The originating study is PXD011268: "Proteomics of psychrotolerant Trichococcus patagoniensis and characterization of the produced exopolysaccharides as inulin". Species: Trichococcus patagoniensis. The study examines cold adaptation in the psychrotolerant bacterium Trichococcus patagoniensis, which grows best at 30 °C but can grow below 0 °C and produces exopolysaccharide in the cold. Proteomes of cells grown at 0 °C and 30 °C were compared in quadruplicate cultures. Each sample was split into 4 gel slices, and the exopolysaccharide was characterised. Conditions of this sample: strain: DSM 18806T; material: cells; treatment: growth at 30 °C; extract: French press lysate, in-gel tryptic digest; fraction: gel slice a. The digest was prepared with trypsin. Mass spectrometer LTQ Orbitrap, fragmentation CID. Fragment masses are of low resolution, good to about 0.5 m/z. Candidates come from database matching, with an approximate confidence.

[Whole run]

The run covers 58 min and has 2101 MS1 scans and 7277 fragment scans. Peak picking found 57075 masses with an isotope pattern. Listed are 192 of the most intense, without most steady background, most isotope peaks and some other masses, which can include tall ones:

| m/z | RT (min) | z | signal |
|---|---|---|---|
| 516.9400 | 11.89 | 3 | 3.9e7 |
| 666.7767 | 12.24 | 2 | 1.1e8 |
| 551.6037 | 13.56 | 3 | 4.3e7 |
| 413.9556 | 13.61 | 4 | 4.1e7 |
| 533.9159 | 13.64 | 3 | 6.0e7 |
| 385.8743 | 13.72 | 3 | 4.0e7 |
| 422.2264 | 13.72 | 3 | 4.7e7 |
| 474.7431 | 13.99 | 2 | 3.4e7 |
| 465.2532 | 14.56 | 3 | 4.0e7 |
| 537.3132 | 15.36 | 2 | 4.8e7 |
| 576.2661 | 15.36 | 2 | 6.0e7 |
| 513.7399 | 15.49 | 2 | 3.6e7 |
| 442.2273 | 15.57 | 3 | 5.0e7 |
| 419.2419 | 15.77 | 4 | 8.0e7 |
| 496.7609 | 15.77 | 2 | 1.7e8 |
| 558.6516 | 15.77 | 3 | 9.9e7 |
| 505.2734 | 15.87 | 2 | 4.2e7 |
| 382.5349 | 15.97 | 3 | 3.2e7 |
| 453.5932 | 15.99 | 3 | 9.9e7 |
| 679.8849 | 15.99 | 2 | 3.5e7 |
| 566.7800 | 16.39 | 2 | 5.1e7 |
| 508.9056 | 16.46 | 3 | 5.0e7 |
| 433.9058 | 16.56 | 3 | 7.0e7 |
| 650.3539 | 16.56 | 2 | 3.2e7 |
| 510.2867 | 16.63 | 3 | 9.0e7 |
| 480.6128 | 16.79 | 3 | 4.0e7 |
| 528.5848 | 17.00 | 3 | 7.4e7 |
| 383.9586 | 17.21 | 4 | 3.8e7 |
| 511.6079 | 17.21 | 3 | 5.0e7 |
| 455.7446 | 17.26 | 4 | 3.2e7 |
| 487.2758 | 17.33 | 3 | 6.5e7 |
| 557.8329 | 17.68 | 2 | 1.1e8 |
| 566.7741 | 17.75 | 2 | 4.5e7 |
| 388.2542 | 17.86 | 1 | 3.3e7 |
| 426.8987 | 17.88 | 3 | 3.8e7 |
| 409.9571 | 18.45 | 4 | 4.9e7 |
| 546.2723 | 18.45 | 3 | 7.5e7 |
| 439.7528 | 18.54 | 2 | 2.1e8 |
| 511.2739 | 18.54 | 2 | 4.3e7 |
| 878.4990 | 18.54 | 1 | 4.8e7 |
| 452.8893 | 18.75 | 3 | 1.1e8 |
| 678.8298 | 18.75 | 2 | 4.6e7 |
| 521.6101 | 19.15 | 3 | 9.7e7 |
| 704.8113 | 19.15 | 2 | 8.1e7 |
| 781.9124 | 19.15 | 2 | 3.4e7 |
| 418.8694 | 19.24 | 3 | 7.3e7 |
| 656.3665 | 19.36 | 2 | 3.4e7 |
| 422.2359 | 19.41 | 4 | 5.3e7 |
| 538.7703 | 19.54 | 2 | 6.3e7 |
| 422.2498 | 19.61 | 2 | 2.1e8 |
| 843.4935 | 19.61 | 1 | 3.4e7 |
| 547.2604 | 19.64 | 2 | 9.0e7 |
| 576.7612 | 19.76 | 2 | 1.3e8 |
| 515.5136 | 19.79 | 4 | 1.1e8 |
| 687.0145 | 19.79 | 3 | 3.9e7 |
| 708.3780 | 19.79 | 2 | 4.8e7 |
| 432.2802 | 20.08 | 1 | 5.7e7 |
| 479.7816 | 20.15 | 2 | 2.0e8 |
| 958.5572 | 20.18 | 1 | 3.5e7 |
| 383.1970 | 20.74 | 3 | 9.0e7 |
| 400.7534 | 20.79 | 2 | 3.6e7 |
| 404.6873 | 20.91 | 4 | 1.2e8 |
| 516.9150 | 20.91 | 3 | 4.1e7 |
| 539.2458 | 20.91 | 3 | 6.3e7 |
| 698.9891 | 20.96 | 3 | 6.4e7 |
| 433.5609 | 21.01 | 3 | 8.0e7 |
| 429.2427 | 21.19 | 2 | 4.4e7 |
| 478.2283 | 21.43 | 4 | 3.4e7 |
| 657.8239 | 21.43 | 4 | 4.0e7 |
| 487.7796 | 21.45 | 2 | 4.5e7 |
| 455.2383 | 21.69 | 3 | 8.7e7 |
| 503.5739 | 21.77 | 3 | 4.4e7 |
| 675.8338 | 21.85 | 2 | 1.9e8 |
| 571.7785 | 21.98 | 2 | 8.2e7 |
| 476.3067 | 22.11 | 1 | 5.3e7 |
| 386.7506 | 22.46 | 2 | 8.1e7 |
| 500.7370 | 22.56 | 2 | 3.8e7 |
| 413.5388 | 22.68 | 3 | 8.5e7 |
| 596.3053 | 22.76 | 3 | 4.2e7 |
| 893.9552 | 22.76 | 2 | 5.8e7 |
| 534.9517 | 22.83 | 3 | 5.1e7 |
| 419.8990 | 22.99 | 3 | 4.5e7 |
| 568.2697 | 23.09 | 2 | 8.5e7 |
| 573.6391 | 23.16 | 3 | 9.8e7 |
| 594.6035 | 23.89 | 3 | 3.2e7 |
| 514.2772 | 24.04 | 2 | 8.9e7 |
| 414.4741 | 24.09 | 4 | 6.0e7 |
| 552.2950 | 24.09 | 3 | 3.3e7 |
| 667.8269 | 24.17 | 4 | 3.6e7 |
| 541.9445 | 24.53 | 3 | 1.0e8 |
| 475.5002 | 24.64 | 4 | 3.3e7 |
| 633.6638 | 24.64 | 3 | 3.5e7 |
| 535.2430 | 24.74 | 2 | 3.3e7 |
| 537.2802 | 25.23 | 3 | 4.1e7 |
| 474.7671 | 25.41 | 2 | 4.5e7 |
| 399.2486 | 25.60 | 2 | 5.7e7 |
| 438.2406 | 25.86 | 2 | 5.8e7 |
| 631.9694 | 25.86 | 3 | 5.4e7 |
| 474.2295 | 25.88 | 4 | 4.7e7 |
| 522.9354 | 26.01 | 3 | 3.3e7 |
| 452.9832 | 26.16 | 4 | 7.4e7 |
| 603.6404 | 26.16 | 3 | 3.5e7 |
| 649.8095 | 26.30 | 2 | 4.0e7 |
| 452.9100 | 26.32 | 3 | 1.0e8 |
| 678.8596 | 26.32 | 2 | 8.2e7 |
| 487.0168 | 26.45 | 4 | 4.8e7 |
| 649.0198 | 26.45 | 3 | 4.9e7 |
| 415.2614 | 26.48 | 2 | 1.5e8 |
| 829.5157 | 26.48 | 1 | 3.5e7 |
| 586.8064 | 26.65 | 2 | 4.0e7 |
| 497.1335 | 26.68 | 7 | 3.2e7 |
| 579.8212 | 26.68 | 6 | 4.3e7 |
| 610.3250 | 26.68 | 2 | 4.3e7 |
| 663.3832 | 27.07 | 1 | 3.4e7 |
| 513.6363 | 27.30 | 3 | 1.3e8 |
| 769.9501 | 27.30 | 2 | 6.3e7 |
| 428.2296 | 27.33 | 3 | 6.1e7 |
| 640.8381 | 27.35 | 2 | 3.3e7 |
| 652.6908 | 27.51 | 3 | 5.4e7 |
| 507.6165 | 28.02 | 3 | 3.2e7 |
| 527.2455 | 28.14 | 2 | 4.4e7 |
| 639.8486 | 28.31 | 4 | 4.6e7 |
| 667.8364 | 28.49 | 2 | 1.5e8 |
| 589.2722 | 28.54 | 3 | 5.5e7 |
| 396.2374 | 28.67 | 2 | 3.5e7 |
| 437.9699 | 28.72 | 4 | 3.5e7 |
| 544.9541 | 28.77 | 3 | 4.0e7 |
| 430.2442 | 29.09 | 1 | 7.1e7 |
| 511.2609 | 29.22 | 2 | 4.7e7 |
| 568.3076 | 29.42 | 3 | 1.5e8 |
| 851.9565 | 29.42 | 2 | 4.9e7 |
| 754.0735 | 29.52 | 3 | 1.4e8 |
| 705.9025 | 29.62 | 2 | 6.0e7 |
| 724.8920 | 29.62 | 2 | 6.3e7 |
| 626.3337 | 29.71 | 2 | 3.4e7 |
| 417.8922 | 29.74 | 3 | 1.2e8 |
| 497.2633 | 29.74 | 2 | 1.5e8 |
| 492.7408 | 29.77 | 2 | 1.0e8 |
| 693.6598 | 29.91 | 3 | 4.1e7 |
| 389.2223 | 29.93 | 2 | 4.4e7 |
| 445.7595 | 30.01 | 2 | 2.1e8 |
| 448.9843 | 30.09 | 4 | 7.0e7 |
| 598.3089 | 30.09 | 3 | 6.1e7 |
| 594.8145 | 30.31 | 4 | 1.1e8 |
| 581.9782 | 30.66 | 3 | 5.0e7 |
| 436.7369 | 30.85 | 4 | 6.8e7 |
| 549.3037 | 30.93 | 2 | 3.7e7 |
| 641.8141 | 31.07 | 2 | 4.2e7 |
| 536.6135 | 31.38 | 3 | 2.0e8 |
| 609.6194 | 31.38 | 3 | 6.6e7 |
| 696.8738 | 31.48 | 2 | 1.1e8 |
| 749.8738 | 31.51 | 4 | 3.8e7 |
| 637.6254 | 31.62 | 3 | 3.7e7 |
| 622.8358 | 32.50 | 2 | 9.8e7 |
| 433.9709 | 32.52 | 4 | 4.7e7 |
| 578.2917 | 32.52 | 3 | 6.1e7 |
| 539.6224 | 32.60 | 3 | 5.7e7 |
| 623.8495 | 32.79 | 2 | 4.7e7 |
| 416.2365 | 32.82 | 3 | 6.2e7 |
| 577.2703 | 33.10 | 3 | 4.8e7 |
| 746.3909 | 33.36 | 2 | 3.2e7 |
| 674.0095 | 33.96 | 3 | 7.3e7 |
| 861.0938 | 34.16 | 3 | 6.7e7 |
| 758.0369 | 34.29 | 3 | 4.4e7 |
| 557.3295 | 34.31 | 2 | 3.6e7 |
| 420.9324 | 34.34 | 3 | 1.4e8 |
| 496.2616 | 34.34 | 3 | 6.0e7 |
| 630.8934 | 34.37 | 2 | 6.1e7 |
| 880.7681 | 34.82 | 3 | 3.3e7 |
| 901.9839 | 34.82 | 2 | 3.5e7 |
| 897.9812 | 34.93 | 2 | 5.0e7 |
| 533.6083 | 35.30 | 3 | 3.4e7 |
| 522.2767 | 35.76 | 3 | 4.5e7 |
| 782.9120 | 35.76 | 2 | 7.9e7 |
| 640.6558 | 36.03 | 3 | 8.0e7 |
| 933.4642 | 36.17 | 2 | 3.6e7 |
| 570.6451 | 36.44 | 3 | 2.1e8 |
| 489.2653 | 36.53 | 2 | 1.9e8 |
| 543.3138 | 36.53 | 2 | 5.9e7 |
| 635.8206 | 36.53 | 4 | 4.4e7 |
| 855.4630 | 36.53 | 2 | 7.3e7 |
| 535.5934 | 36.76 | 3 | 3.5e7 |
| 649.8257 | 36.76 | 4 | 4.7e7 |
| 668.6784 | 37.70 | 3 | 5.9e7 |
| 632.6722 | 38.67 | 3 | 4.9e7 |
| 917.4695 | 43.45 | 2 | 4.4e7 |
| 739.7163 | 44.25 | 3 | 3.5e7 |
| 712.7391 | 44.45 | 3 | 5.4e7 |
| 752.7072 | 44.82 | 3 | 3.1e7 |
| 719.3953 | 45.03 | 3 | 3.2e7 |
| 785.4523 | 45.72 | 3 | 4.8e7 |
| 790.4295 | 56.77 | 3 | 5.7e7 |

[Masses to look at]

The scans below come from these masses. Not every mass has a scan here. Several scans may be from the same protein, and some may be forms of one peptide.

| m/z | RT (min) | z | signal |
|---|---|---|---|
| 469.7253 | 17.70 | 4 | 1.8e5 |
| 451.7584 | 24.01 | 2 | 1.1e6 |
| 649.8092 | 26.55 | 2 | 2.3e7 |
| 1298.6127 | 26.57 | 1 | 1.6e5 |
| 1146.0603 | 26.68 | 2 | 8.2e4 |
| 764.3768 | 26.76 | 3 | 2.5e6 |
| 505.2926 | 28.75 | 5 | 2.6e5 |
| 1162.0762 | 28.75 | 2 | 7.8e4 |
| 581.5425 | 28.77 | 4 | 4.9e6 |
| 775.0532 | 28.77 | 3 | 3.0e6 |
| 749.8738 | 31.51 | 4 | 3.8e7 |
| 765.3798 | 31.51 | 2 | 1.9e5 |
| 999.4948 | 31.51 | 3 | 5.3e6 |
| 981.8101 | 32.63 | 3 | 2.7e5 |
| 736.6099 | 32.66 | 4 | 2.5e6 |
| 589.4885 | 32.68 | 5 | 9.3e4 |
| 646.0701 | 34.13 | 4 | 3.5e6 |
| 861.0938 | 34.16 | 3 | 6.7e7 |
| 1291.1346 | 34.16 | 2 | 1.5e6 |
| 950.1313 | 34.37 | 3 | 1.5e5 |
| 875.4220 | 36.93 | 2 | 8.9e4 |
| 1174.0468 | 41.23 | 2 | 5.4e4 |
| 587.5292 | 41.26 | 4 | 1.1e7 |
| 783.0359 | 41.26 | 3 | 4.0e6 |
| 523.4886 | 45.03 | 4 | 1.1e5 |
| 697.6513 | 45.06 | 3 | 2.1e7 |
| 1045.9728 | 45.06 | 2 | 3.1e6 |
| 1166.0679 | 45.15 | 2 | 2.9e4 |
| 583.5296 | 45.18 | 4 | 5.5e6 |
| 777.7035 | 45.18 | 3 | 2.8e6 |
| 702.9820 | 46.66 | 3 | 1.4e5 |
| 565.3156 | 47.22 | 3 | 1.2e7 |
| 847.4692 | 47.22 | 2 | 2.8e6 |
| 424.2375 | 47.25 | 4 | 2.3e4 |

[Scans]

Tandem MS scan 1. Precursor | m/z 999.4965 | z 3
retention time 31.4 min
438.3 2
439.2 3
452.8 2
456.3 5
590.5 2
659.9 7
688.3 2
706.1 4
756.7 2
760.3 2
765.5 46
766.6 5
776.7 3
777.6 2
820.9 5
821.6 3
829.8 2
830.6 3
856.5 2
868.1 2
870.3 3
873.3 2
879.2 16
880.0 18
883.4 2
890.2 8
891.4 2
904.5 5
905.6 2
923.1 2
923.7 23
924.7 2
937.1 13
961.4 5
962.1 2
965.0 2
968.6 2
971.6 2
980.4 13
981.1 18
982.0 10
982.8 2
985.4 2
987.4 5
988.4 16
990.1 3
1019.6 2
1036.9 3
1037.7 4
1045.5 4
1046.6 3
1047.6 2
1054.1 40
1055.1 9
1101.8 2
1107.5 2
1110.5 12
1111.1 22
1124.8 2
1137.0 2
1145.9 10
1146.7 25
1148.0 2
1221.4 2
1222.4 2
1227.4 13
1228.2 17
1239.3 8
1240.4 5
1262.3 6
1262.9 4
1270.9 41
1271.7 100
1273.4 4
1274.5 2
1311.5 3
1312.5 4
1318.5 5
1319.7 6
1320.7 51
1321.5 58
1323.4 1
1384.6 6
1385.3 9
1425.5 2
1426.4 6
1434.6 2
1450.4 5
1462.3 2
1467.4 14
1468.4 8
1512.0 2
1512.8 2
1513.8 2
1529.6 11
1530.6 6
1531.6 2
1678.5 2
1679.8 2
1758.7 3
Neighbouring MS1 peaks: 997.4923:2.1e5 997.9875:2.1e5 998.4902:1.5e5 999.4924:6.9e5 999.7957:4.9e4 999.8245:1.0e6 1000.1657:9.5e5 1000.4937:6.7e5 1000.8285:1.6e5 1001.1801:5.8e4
Interpreted peaks:
y8: 904.5
y8^2: 452.8
y12: 1318.5
y14 +PN: 1529.6
y14^2: 765.5
y15^2 +E: 829.8
y17^2 +DV: 937.1
y19^2 +FS: 1054.1
y20^2 +I: 1110.5
y21^2 +A: 1145.9
y22^2 +Y: 1227.4
y23^2 +S: 1270.9
y24^2 +V: 1320.7
y25^2 +K: 1384.6
y25^3: 923.7
b6: 706.1
b8 +AI: 890.2
b11 +FSD: 1239.3
b13 +VE: 1467.4
b15 +PN: 1678.5
b21^2: 1146.7
b12-NH3: 1321.5
b18-NH3^2: 981.1
y16^2 or b16-H2O^2: 879.2
y18^2 or b18-H2O^2: 980.4
b8 M+1: 891.4
y8 M+1: 905.6
b11 M+1: 1240.4
b13 M+1: 1468.4
y14 M+1: 1530.6
First choice: NNKVSYAIFSDVEPNPTTDTVNRGTEK, 0.99
Protein: Aldehyde-alcohol dehydrogenase (C8U37_1337, A0A2T5I843)

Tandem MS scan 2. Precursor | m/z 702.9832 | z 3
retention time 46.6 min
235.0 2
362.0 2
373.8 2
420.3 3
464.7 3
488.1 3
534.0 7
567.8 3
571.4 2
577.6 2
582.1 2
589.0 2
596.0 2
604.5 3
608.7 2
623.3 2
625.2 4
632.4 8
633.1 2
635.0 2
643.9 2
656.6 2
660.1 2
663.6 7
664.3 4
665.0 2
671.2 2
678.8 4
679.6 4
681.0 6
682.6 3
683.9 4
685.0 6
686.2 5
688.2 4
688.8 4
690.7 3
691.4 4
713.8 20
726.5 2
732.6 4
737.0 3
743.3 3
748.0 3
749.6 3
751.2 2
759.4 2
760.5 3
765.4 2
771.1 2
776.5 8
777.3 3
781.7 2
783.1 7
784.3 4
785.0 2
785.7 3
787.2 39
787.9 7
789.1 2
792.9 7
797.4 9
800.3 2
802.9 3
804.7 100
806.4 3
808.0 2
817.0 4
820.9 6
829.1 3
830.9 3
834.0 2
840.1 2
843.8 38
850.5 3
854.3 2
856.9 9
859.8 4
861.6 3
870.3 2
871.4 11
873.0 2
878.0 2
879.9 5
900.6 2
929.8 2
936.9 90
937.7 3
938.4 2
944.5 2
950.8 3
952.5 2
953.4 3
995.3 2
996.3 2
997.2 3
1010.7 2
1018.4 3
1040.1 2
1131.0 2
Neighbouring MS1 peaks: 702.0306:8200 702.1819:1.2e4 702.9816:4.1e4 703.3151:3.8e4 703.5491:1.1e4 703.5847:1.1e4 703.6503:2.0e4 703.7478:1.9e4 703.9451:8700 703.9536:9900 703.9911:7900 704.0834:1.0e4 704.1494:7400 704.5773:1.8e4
Interpreted peaks:
y9: 997.2
y11^2 +EH: 632.4
y12^2 +Y: 713.8
y13^2 +F: 787.2
y14^2 +L: 843.8
y15^2 +W: 936.9
b4: 534.0
b5 +F: 681.0
First choice: AM[+31.9898]WLFYEHPESDFFGAK, 0.85
Protein: Aldehyde-alcohol dehydrogenase (C8U37_1337, A0A2T5I843)

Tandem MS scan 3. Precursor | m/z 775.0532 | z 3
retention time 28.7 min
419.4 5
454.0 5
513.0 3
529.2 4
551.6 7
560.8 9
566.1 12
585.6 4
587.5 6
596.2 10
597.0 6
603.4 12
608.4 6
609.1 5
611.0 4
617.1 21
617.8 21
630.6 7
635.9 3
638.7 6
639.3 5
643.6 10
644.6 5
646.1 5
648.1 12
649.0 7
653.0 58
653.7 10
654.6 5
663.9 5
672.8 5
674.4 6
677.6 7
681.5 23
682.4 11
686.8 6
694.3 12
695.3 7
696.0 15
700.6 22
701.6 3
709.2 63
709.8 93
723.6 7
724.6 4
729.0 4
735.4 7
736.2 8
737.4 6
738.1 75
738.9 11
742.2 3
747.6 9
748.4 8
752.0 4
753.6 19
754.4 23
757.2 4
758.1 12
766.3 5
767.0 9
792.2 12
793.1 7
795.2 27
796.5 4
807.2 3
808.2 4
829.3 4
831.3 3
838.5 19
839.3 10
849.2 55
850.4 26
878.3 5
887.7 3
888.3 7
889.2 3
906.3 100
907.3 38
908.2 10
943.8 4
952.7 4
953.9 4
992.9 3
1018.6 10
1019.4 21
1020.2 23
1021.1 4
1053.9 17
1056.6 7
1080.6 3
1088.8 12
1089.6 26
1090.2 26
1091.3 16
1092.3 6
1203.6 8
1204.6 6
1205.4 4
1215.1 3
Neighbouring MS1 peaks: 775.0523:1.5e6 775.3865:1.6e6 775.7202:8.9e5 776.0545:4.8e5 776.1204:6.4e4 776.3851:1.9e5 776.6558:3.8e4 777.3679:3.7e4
Interpreted peaks:
y6: 648.1
y8 +GS: 792.2
y9 +G: 849.2
y11 +IG: 1019.4
y16^2: 767.0
b4: 566.1
b5 +K: 694.3
b9^2: 560.8
b10^2 +I: 617.1
b11^2 +A: 653.0
b13^2 +IG: 738.1
b16^2 +GGS: 838.5
b20^2: 1053.9
y9-H2O: 831.3
y15^2 or b12^2: 709.2
y10 or b7: 906.3
b21^2 or y21^2: 1088.8
b5 M+1: 695.3
y8 M+1: 793.1
First choice: M[+15.9949]RDFKPDTIIAIGGGSPM[+15.9949]DAAK, 0.99
Protein: Aldehyde-alcohol dehydrogenase (C8U37_1337, A0A2T5I843)

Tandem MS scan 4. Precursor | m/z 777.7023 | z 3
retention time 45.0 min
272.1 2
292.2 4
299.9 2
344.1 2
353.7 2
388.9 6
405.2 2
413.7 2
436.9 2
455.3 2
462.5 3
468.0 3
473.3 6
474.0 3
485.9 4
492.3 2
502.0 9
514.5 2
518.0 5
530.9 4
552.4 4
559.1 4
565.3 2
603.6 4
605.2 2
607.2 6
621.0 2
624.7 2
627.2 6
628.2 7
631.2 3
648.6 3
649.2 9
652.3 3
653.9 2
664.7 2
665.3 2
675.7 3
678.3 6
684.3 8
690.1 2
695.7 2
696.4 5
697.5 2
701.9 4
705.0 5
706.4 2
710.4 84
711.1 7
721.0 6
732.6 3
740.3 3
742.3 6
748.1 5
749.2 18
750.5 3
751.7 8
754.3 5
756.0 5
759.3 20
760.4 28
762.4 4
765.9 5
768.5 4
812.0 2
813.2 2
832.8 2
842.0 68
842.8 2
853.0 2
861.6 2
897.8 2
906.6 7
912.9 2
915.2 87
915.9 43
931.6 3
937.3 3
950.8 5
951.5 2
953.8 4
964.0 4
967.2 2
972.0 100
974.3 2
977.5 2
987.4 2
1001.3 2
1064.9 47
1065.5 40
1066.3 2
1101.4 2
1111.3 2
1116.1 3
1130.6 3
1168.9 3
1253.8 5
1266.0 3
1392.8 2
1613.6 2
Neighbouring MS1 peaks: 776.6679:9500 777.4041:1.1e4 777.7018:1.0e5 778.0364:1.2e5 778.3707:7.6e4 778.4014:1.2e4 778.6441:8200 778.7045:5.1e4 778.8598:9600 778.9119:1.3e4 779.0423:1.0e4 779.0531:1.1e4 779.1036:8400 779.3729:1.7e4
Interpreted peaks:
y6: 678.3
y11^2: 627.2
y13^2 +EH: 760.4
y14^2 +Y: 842.0
y15^2 +F: 915.2
y16^2 +L: 972.0
y17^2 +W: 1064.9
y17^3: 710.4
y18^2 +M: 1130.6
b3 +AMW: 388.9
b4 +L: 502.0
b5 +F: 649.2
b5-H2O: 631.2
y13-NH3^2 or y13-H2O^2: 751.7
First choice: AMWLFYEHPESDFFGAKQK, 0.99
Protein: Aldehyde-alcohol dehydrogenase (C8U37_1337, A0A2T5I843)

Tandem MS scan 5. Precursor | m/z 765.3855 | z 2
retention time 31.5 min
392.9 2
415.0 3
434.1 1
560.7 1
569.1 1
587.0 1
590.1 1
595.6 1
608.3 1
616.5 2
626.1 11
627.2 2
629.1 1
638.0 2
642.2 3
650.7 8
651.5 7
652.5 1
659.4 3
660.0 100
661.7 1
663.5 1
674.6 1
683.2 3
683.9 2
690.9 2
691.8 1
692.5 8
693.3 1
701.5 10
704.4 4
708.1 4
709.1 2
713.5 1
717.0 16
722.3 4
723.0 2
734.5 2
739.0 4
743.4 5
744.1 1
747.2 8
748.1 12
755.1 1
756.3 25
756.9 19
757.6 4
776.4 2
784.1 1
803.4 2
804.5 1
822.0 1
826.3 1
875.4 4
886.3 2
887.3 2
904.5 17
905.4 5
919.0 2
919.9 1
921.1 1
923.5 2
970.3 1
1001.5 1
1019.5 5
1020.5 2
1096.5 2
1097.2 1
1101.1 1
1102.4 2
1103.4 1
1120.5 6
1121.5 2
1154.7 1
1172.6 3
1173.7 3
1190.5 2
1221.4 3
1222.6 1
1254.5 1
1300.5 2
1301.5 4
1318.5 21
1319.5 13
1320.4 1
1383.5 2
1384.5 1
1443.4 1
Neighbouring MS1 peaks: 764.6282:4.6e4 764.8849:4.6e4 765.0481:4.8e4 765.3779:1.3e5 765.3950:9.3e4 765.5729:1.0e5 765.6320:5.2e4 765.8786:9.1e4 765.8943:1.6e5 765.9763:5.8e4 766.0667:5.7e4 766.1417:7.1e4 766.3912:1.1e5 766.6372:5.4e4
Interpreted peaks:
y6: 704.4
y7 +V: 803.4
y8 +T: 904.5
y9 +D: 1019.5
y10 +T: 1120.5
y11 +T: 1221.4
y12 +P: 1318.5
y12^2: 660.0
y13^2 +N: 717.0
b6: 626.1
b13^2: 692.5
y8-NH3: 887.3
y12-H2O: 1300.5
y12-NH3: 1301.5
prec-H2O^2: 756.3
b6 M+1: 627.2
y7 M+1: 804.5
y8 M+1: 905.4
y9 M+1: 1020.5
y10 M+1: 1121.5
y11 M+1: 1222.6
y12 M+1: 1319.5
First choice: PNPTTDTVNRGTEK, 0.99
Protein: Aldehyde-alcohol dehydrogenase (C8U37_1337, A0A2T5I843)

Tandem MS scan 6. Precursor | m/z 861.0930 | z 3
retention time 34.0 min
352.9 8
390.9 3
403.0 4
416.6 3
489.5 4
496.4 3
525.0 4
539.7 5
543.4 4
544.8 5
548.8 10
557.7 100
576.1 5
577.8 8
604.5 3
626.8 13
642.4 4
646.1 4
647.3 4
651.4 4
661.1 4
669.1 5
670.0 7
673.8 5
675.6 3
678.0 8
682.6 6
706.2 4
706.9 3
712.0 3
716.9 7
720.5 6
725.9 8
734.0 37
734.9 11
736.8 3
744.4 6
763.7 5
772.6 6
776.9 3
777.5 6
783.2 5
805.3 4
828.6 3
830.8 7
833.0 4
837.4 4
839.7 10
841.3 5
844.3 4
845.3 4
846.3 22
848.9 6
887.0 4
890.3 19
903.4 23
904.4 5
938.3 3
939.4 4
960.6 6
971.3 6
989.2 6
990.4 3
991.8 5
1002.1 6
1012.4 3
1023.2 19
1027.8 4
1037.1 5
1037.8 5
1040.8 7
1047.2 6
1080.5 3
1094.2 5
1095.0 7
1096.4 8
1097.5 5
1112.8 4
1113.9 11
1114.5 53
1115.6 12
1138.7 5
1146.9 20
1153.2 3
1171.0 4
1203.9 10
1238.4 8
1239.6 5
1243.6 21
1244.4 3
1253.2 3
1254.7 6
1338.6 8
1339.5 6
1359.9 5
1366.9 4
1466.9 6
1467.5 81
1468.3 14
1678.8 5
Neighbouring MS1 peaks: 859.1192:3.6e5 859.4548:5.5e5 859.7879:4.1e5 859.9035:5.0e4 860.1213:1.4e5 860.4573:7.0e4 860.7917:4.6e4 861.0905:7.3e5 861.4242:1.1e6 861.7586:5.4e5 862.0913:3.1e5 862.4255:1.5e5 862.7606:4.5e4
Against scan 1, the neutral mass is about 415.21 Da lighter. The peaks in common include scan 1's b8, b13, b15 and b21^2. Shifted by that mass, divided by the ion's charge: that scan's y12 to 903.4 (y8 here), y14 to 1114.5 (y10 here), y14^2 to 557.7 (y10^2 here), y19^2 to 846.3 (y15^2 here).
Interpreted peaks:
y8: 903.4
y10 +PN: 1114.5
y10^2: 557.7
y11 +E: 1243.6
y15^2: 846.3
b5: 543.4
b8 +YAI: 890.3
b12: 1338.6
b13 +E: 1467.5
b13^2: 734.0
b15 +PN: 1678.8
b15^2: 839.7
b21^2: 1146.9
b22^2 +N: 1203.9
y10-H2O: 1096.4
y8 M+1: 904.4
y10 M+1: 1115.6
b12 M+1: 1339.5
b13 M+1: 1468.3
First choice: NNKVSYAIFSDVEPNPTTDTVNR, 0.99
Protein: Aldehyde-alcohol dehydrogenase (C8U37_1337, A0A2T5I843)

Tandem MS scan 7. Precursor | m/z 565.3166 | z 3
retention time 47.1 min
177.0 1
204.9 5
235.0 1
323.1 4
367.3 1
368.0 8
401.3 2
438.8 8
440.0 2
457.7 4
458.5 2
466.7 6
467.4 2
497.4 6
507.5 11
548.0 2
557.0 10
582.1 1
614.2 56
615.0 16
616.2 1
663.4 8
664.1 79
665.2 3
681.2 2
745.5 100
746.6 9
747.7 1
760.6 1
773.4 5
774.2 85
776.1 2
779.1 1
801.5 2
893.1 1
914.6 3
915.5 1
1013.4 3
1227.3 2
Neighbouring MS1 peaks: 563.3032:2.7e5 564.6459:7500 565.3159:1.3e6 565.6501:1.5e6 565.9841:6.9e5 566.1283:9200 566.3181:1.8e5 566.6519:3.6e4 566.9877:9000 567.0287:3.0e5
Interpreted peaks:
y6^2: 401.3
y7 +I: 914.6
y7^2: 457.7
y8 +V: 1013.4
y8^2: 507.5
y9^2 +V: 557.0
y10^2 +D: 614.2
y11^2 +V: 664.1
y12^2 +Y: 745.5
y12^3: 497.4
y13^2 +G: 774.2
b2 +FG: 204.9
b3 +Y: 368.0
y7 M+1: 915.5
First choice: FGYVDVVIEQLKQR, 0.99
Protein: Aldehyde-alcohol dehydrogenase (C8U37_1337, A0A2T5I843)

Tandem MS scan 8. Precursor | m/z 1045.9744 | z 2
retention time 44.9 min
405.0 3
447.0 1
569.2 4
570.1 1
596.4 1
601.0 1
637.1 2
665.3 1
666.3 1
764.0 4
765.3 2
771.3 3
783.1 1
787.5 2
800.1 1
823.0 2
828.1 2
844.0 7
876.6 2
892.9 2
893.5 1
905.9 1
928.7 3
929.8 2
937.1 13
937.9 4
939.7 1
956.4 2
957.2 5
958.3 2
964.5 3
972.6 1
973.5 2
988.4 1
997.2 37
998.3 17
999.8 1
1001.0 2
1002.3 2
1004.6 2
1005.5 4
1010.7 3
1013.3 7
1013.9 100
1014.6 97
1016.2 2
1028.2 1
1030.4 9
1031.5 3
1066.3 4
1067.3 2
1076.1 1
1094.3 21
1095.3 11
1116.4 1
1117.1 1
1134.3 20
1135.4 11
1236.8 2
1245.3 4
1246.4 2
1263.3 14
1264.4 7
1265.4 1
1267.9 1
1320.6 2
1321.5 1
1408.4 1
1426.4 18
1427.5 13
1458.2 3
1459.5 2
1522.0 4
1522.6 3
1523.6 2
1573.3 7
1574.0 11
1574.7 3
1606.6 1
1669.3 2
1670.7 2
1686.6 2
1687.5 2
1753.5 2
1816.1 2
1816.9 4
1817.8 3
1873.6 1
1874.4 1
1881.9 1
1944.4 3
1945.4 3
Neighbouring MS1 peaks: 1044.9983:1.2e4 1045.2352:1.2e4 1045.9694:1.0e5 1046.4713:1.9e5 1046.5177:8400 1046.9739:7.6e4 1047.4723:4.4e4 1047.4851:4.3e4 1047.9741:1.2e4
Compared with scan 2, the neutral mass is about 15.99 Da lighter. Shared peaks include scan 2's y9, y13^2 and y14^2.
Interpreted peaks:
y5: 569.2
y7 +SD: 771.3
y9 +PE: 997.2
y10 +H: 1134.3
y11 +E: 1263.3
y12 +Y: 1426.4
y13^2 +F: 787.5
y14^2 +L: 844.0
b6: 828.1
b7 +E: 957.2
b8 +H: 1094.3
b10 +PE: 1320.6
b12 +SD: 1522.6
y11-H2O: 1245.3
a8: 1066.3
y15^2 or b15^2: 937.1
y5 M+1: 570.1
b7 M+1: 958.3
y9 M+1: 998.3
b8 M+1: 1095.3
y10 M+1: 1135.4
y11 M+1: 1264.4
b10 M+1: 1321.5
y12 M+1: 1427.5
b12 M+1: 1523.6
First choice: AM[+15.9949]WLFYEHPESDFFGAK, 0.99
Protein: Aldehyde-alcohol dehydrogenase (C8U37_1337, A0A2T5I843)

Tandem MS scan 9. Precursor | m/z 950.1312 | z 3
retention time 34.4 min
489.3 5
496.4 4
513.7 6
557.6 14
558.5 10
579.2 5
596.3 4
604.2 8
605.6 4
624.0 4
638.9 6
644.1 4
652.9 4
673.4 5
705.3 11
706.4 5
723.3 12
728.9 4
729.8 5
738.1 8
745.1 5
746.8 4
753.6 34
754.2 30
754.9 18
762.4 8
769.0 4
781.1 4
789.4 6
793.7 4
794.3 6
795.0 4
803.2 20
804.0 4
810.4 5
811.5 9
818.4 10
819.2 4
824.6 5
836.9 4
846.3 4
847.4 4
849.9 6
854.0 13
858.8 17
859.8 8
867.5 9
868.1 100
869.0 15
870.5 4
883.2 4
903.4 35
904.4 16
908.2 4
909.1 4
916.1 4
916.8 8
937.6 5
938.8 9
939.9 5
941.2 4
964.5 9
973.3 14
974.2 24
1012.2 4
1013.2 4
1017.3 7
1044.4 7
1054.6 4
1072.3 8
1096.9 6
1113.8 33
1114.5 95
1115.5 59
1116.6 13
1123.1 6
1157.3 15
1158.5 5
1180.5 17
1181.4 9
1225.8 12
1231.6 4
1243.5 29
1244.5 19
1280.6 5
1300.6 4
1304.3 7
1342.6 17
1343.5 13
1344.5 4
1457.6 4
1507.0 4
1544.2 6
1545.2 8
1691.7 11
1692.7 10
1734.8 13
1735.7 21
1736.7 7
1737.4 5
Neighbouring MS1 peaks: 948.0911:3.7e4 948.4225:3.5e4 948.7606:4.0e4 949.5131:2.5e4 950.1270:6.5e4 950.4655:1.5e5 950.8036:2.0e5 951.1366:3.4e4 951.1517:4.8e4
Compared with scan 6, the neutral mass is about 267.11 Da heavier. The peaks in common include that scan's y8, y10, y10^2, y11 and y15^2. Shifted by that mass, divided by the ion's charge: scan 6's b5 to 810.4 (b7 here), b13 to 1734.8 (b15 here), b21^2 to 1280.6 (b23^2 here).
Interpreted peaks:
y4: 489.3
y5 +D: 604.2
y6 +T: 705.3
y8 +PT: 903.4
y9 +N: 1017.3
y10 +P: 1114.5
y10^2: 557.6
y11 +E: 1243.5
y12 +V: 1342.6
y13 +D: 1457.6
y15 +FS: 1691.7
y15^2: 846.3
y17^2 +AI: 938.8
b6: 723.3
b7 +S: 810.4
b9 +YA: 1044.4
b13^2: 753.6
b14^2 +V: 803.2
b15 +E: 1734.8
b15^2: 868.1
b16^2 +P: 916.8
b20^2: 1123.1
b21^2 +D: 1180.5
b23^2 +TV: 1280.6
b23^3: 854.0
b15-H2O^2: 858.8
b17-H2O^2: 964.5
b20-H2O^2: 1113.8
a5: 596.3
b17^2 or b8: 973.3
y8 M+1: 904.4
y10 M+1: 1115.5
y11 M+1: 1244.5
y12 M+1: 1343.5
y15 M+1: 1692.7
First choice: [-17.0265]-QRNNKVSYAIFSDVEPNPTTDTVNR, 0.99
Protein: Aldehyde-alcohol dehydrogenase (C8U37_1337, A0A2T5I843)

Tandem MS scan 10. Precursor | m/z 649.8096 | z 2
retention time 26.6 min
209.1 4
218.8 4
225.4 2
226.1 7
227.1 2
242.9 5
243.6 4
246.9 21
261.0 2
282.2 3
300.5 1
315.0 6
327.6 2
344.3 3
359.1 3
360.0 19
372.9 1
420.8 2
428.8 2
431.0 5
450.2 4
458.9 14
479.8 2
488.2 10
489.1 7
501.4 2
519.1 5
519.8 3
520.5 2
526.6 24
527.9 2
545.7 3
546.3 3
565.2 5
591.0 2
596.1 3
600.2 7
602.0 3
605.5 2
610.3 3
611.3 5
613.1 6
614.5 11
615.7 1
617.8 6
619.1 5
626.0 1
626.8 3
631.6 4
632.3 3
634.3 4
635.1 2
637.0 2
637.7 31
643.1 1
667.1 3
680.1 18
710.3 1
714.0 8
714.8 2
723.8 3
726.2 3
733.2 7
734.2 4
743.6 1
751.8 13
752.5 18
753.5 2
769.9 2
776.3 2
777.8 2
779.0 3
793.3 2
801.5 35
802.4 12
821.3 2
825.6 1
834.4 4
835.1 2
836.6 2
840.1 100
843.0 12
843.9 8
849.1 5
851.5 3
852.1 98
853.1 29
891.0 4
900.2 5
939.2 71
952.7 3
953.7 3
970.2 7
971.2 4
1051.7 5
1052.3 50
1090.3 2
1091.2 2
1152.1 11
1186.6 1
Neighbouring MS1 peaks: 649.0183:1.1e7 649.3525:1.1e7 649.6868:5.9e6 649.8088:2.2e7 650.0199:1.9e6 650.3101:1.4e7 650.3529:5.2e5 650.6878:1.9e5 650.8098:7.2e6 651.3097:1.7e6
Interpreted peaks:
y5: 565.2
y6 +D: 680.1
y7 +C[+57.0215]: 840.1
y8 +V: 939.2
y9 +I: 1052.3
y9^2: 526.6
y10^2 +F: 600.2
b2 +VF: 246.9
b3 +I: 360.0
b4 +V: 458.9
b5 +C[+57.0215]: 619.1
b6 +D: 734.2
b7 +D: 849.1
a2: 218.8
First choice: VFIVC[+57.0215]DDGM[+15.9949]VK, 0.99
Protein: Aldehyde-alcohol dehydrogenase (C8U37_1337, A0A2T5I843)

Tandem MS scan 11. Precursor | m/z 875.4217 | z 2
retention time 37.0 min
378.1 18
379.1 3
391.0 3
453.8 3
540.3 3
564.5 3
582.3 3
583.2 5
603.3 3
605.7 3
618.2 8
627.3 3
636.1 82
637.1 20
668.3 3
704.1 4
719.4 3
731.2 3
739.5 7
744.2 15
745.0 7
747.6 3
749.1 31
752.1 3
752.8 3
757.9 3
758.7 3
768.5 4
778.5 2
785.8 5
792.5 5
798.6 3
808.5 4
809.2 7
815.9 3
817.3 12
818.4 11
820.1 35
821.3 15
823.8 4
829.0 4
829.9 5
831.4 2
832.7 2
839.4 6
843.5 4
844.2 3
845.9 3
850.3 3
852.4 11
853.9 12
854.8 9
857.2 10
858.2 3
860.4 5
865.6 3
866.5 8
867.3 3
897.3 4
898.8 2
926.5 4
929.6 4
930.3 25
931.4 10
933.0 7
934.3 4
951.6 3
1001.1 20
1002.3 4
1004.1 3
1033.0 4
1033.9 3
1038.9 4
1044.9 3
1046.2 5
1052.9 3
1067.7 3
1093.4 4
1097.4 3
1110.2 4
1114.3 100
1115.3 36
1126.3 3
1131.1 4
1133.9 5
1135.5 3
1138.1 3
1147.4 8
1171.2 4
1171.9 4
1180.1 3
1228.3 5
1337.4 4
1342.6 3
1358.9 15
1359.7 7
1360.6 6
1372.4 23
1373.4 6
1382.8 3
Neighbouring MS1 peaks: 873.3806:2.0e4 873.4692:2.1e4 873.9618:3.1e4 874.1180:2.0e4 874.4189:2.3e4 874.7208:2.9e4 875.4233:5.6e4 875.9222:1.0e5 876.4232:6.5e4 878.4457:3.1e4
Interpreted peaks:
y3 +PM[+15.9949]D: 378.1
y7: 636.1
y8 +I: 749.1
y9 +A: 820.1
y12 +TII: 1147.4
y15^2 +KPD: 744.2
b3 +DFK: 391.0
b6 +PDT: 704.1
b7 +I: 817.3
b8 +I: 930.3
b10 +AI: 1114.3
b14: 1372.4
y7-H2O: 618.2
y8-H2O: 731.2
b10-NH3: 1097.4
y3 M+1: 379.1
y7 M+1: 637.1
y9 M+1: 821.3
b8 M+1: 931.4
b10 M+1: 1115.3
b14 M+1: 1373.4
First choice: DFKPDTIIAIGGGSPM[+15.9949]D, 0.99
Protein: Aldehyde-alcohol dehydrogenase (C8U37_1337, A0A2T5I843)

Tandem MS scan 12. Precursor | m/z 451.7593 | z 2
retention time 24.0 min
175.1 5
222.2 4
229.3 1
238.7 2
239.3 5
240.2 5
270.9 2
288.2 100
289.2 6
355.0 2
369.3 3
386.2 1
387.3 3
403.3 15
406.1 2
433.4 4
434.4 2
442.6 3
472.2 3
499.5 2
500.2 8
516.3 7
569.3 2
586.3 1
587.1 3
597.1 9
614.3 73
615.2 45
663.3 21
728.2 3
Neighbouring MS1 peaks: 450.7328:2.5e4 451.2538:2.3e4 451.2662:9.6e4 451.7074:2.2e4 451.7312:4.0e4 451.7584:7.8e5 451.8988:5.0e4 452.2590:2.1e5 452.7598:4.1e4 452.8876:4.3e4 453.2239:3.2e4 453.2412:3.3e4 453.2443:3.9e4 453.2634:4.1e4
Interpreted peaks:
y1 +R: 175.1
y2 +I: 288.2
y3 +D: 403.3
y4 +L: 516.3
y5 +F: 663.3
b2 +[-17.0265]-QK: 240.2
b3 +F: 387.3
b4 +L: 500.2
b2-H2O: 222.2
b3-H2O: 369.3
a4: 472.2
First choice: [-17.0265]-QKFLDIR, 0.99
Protein: Aldehyde-alcohol dehydrogenase (C8U37_1337, A0A2T5I843)

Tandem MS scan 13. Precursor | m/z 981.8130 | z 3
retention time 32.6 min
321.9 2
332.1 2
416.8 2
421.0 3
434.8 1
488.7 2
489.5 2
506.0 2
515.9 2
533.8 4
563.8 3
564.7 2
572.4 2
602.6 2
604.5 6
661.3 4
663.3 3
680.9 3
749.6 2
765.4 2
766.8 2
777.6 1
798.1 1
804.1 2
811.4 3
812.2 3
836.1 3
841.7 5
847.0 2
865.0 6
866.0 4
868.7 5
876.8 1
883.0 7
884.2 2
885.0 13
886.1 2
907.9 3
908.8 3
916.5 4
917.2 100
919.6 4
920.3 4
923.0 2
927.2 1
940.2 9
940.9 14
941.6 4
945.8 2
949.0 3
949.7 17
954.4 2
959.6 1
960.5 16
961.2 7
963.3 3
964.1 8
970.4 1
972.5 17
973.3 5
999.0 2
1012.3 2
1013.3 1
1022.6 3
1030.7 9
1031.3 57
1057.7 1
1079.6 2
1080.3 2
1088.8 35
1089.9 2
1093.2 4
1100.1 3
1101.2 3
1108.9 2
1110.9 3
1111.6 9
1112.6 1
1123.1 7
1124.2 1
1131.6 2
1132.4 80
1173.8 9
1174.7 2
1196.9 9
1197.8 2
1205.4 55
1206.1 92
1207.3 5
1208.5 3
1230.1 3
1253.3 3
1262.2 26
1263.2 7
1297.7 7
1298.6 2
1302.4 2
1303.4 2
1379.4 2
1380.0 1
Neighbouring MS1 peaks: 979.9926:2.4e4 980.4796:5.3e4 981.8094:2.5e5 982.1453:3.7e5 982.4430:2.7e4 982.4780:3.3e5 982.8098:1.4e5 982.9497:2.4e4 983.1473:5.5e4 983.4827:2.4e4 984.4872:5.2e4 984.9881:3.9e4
Interpreted peaks:
y16^2: 917.2
y18^2 +VE: 1031.3
y19^2 +D: 1088.8
y21^2 +FS: 1205.4
y22^2 +I: 1262.2
y23^2 +A: 1297.7
y24^2 +Y: 1379.4
b10: 1111.6
y17-H2O^2: 972.5
y20^2 or b21^2: 1132.4
y21-H2O^2 or y21-NH3^2: 1196.9
b10 M+1: 1112.6
First choice: VSYAIFSDVEPNPTTDTVNRGTEKM[+15.9949]R, 0.99
Protein: Aldehyde-alcohol dehydrogenase (C8U37_1337, A0A2T5I843)

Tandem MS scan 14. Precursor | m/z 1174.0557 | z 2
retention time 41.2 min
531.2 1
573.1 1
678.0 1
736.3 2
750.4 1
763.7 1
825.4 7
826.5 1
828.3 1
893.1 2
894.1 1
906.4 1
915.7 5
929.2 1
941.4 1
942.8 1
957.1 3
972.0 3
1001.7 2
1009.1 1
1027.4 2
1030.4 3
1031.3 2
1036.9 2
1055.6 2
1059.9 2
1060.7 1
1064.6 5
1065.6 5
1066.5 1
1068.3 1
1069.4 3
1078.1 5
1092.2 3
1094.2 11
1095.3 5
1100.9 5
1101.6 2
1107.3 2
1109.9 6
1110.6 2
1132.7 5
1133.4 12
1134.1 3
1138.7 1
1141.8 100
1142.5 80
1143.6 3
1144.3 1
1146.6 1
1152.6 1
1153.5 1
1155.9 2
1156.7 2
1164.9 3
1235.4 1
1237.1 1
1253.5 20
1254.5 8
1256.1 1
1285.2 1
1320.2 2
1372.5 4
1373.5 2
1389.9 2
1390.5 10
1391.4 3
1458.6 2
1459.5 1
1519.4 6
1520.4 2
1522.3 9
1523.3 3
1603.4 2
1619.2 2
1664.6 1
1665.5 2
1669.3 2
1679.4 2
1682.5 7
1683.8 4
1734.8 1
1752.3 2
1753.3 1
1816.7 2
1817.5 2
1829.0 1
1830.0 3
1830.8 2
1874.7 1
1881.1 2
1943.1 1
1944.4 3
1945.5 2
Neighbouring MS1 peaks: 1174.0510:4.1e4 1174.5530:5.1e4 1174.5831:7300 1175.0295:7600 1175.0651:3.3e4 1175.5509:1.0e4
Compared with scan 8, the neutral mass is about 256.16 Da heavier. Recurring here: scan 8's b7, b8, b10 and b12. Shifted by that mass: that scan's y5 to 825.4 (y7 here), y9 to 1253.5 (y11 here), y10 to 1390.5 (y12 here), y11 to 1519.4 (y13 here), y12 to 1682.5 (y14 here).
Interpreted peaks:
y7: 825.4
y11: 1253.5
y12 +H: 1390.5
y13 +E: 1519.4
y14 +Y: 1682.5
y16^2 +LF: 972.0
b7: 957.1
b8 +H: 1094.2
b10 +PE: 1320.2
b12 +SD: 1522.3
b18^2: 1100.9
y12-H2O: 1372.5
prec-H2O^2: 1164.9
y7 M+1: 826.5
b8 M+1: 1095.3
y11 M+1: 1254.5
y12-H2O M+1: 1373.5
y12 M+1: 1391.4
y13 M+1: 1520.4
b12 M+1: 1523.3
First choice: AM[+15.9949]WLFYEHPESDFFGAKQK, 0.99
Protein: Aldehyde-alcohol dehydrogenase (C8U37_1337, A0A2T5I843)

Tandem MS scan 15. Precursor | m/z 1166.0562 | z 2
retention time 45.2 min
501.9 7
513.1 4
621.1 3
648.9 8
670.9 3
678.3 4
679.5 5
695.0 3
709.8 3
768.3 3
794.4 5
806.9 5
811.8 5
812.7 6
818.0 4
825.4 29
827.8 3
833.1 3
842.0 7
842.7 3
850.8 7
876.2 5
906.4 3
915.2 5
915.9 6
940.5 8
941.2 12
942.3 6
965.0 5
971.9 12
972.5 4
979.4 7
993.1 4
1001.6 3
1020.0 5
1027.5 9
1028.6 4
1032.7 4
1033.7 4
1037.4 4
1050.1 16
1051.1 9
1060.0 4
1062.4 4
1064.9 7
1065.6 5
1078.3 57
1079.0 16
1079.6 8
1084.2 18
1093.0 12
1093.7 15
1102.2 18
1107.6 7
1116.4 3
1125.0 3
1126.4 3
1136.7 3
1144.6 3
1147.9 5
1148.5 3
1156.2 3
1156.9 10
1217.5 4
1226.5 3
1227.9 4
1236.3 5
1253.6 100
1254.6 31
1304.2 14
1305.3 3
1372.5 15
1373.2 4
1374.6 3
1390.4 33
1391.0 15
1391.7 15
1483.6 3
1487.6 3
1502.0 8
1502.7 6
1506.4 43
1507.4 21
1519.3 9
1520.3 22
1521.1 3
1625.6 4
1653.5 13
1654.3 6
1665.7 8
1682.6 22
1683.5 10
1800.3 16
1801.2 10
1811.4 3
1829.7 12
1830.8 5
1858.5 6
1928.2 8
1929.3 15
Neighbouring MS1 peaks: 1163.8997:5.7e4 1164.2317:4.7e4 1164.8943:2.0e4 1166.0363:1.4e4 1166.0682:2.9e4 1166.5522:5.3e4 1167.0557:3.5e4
The same neutral mass as scan 4, in a different charge state and at about the same time. The peaks in common include scan 4's y6, y16^2 and y17^2.
Interpreted peaks:
y6: 678.3
y7 +F: 825.4
y8 +D: 940.5
y9 +S: 1027.5
y11 +PE: 1253.6
y12 +H: 1390.4
y13 +E: 1519.3
y14 +Y: 1682.6
y15 +F: 1829.7
y16^2 +L: 971.9
y17^2 +W: 1064.9
b7: 941.2
b8 +H: 1078.3
b10 +PE: 1304.2
b12 +SD: 1506.4
b13 +F: 1653.5
b18^2: 1093.0
y5-H2O: 513.1
y11-NH3: 1236.3
y12-H2O: 1372.5
a5: 621.1
a13: 1625.6
prec-H2O^2: 1156.9
b7 M+1: 942.3
y9 M+1: 1028.6
y11 M+1: 1254.6
b10 M+1: 1305.3
b12 M+1: 1507.4
b13 M+1: 1654.3
y14 M+1: 1683.5
y15 M+1: 1830.8
First choice: AMWLFYEHPESDFFGAKQK, 0.99
Protein: Aldehyde-alcohol dehydrogenase (C8U37_1337, A0A2T5I843)

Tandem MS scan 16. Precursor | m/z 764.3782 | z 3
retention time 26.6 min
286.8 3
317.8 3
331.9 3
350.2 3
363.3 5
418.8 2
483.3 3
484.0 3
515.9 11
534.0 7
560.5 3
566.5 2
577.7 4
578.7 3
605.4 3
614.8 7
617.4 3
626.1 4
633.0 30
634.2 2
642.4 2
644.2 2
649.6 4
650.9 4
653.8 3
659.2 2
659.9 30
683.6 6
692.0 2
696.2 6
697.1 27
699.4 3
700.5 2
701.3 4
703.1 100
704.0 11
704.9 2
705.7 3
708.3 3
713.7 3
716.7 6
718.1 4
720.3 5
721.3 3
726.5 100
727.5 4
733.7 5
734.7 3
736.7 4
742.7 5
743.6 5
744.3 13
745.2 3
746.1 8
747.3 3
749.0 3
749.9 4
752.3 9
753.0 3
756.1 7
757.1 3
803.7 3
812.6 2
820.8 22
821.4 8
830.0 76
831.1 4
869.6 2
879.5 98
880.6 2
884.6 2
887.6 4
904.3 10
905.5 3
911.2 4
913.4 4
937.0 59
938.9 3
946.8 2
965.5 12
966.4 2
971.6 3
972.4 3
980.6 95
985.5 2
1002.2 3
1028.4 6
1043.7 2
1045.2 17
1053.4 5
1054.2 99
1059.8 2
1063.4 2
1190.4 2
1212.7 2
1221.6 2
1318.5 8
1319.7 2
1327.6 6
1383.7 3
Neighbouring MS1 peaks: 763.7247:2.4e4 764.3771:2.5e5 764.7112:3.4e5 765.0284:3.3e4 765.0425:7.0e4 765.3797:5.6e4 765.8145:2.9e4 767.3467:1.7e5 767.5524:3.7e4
Compared with scan 1, this peptide measures about 705.35 Da lighter. The peaks in common include that scan's y8, y12, y15^2, y17^2 and y19^2. Moved by the same mass: scan 1's b11 to 534.0 (b5 here).
Interpreted peaks:
y8: 904.3
y10^2 +TD: 560.5
y12 +PT: 1318.5
y12^2: 659.9
y13^2 +N: 716.7
y15^2 +EP: 830.0
y16^2 +V: 879.5
y17^2 +D: 937.0
y18^2 +S: 980.6
y19^2 +F: 1054.2
y19^3: 703.1
b3 +AIF: 331.9
b5 +SD: 534.0
b6 +V: 633.0
y15-H2O^2: 820.8
b5-H2O: 515.9
y19-H2O^3 or y19-NH3^3: 697.1
y19-NH3^2 or y19-H2O^2: 1045.2
y8 M+1: 905.5
First choice: AIFSDVEPNPTTDTVNRGTEK, 0.99
Protein: Aldehyde-alcohol dehydrogenase (C8U37_1337, A0A2T5I843)

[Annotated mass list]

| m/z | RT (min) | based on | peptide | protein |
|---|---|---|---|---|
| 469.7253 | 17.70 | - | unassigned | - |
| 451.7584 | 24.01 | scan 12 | [-17.0265]-QKFLDIR | Aldehyde-alcohol dehydrogenase (A0A2T5I843) |
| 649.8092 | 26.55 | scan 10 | VFIVC[+57.0215]DDGM[+15.9949]VK | Aldehyde-alcohol dehydrogenase (A0A2T5I843) |
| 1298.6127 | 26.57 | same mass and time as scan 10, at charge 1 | VFIVC[+57.0215]DDGM[+15.9949]VK | Aldehyde-alcohol dehydrogenase (A0A2T5I843) |
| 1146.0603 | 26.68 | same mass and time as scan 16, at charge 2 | AIFSDVEPNPTTDTVNRGTEK | Aldehyde-alcohol dehydrogenase (A0A2T5I843) |
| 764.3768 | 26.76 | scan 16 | AIFSDVEPNPTTDTVNRGTEK | Aldehyde-alcohol dehydrogenase (A0A2T5I843) |
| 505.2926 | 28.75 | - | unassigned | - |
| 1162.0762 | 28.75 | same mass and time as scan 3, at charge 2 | M[+15.9949]RDFKPDTIIAIGGGSPM[+15.9949]DAAK | Aldehyde-alcohol dehydrogenase (A0A2T5I843) |
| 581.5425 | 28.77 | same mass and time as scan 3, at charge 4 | M[+15.9949]RDFKPDTIIAIGGGSPM[+15.9949]DAAK | Aldehyde-alcohol dehydrogenase (A0A2T5I843) |
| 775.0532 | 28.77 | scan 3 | M[+15.9949]RDFKPDTIIAIGGGSPM[+15.9949]DAAK | Aldehyde-alcohol dehydrogenase (A0A2T5I843) |
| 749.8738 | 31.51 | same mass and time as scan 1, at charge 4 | NNKVSYAIFSDVEPNPTTDTVNRGTEK | Aldehyde-alcohol dehydrogenase (A0A2T5I843) |
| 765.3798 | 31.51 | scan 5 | PNPTTDTVNRGTEK | Aldehyde-alcohol dehydrogenase (A0A2T5I843) |
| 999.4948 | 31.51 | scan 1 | NNKVSYAIFSDVEPNPTTDTVNRGTEK | Aldehyde-alcohol dehydrogenase (A0A2T5I843) |
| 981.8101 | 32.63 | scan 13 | VSYAIFSDVEPNPTTDTVNRGTEKM[+15.9949]R | Aldehyde-alcohol dehydrogenase (A0A2T5I843) |
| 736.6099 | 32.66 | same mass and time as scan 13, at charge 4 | VSYAIFSDVEPNPTTDTVNRGTEKM[+15.9949]R | Aldehyde-alcohol dehydrogenase (A0A2T5I843) |
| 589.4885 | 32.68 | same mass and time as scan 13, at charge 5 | VSYAIFSDVEPNPTTDTVNRGTEKM[+15.9949]R | Aldehyde-alcohol dehydrogenase (A0A2T5I843) |
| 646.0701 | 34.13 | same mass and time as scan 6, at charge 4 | NNKVSYAIFSDVEPNPTTDTVNR | Aldehyde-alcohol dehydrogenase (A0A2T5I843) |
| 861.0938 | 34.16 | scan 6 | NNKVSYAIFSDVEPNPTTDTVNR | Aldehyde-alcohol dehydrogenase (A0A2T5I843) |
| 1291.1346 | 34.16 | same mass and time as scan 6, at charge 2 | NNKVSYAIFSDVEPNPTTDTVNR | Aldehyde-alcohol dehydrogenase (A0A2T5I843) |
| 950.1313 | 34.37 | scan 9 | [-17.0265]-QRNNKVSYAIFSDVEPNPTTDTVNR | Aldehyde-alcohol dehydrogenase (A0A2T5I843) |
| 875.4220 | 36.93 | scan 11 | DFKPDTIIAIGGGSPM[+15.9949]D | Aldehyde-alcohol dehydrogenase (A0A2T5I843) |
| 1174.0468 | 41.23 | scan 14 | AM[+15.9949]WLFYEHPESDFFGAKQK | Aldehyde-alcohol dehydrogenase (A0A2T5I843) |
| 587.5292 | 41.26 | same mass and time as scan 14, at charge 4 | AM[+15.9949]WLFYEHPESDFFGAKQK | Aldehyde-alcohol dehydrogenase (A0A2T5I843) |
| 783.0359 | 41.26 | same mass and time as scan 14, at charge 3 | AM[+15.9949]WLFYEHPESDFFGAKQK | Aldehyde-alcohol dehydrogenase (A0A2T5I843) |
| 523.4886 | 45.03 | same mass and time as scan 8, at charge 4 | AM[+15.9949]WLFYEHPESDFFGAK | Aldehyde-alcohol dehydrogenase (A0A2T5I843) |
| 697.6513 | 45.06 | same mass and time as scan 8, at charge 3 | AM[+15.9949]WLFYEHPESDFFGAK | Aldehyde-alcohol dehydrogenase (A0A2T5I843) |
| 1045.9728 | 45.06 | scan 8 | AM[+15.9949]WLFYEHPESDFFGAK | Aldehyde-alcohol dehydrogenase (A0A2T5I843) |
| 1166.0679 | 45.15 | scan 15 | AMWLFYEHPESDFFGAKQK | Aldehyde-alcohol dehydrogenase (A0A2T5I843) |
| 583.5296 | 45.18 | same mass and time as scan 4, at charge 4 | AMWLFYEHPESDFFGAKQK | Aldehyde-alcohol dehydrogenase (A0A2T5I843) |
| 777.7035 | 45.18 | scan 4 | AMWLFYEHPESDFFGAKQK | Aldehyde-alcohol dehydrogenase (A0A2T5I843) |
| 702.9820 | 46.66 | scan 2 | AM[+31.9898]WLFYEHPESDFFGAK | Aldehyde-alcohol dehydrogenase (A0A2T5I843) |
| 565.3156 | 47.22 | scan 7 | FGYVDVVIEQLKQR | Aldehyde-alcohol dehydrogenase (A0A2T5I843) |
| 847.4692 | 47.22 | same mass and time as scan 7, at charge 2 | FGYVDVVIEQLKQR | Aldehyde-alcohol dehydrogenase (A0A2T5I843) |
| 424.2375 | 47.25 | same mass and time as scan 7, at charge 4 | FGYVDVVIEQLKQR | Aldehyde-alcohol dehydrogenase (A0A2T5I843) |

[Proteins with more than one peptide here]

- Scans 1, 2, 3, 4, 5, 6, 7, 8, 9, 10, 11, 12, 13, 14, 15 and 16: 13 peptides of Aldehyde-alcohol dehydrogenase (C8U37_1337, A0A2T5I843). These scans cover residues 489-586 of its 867 residues.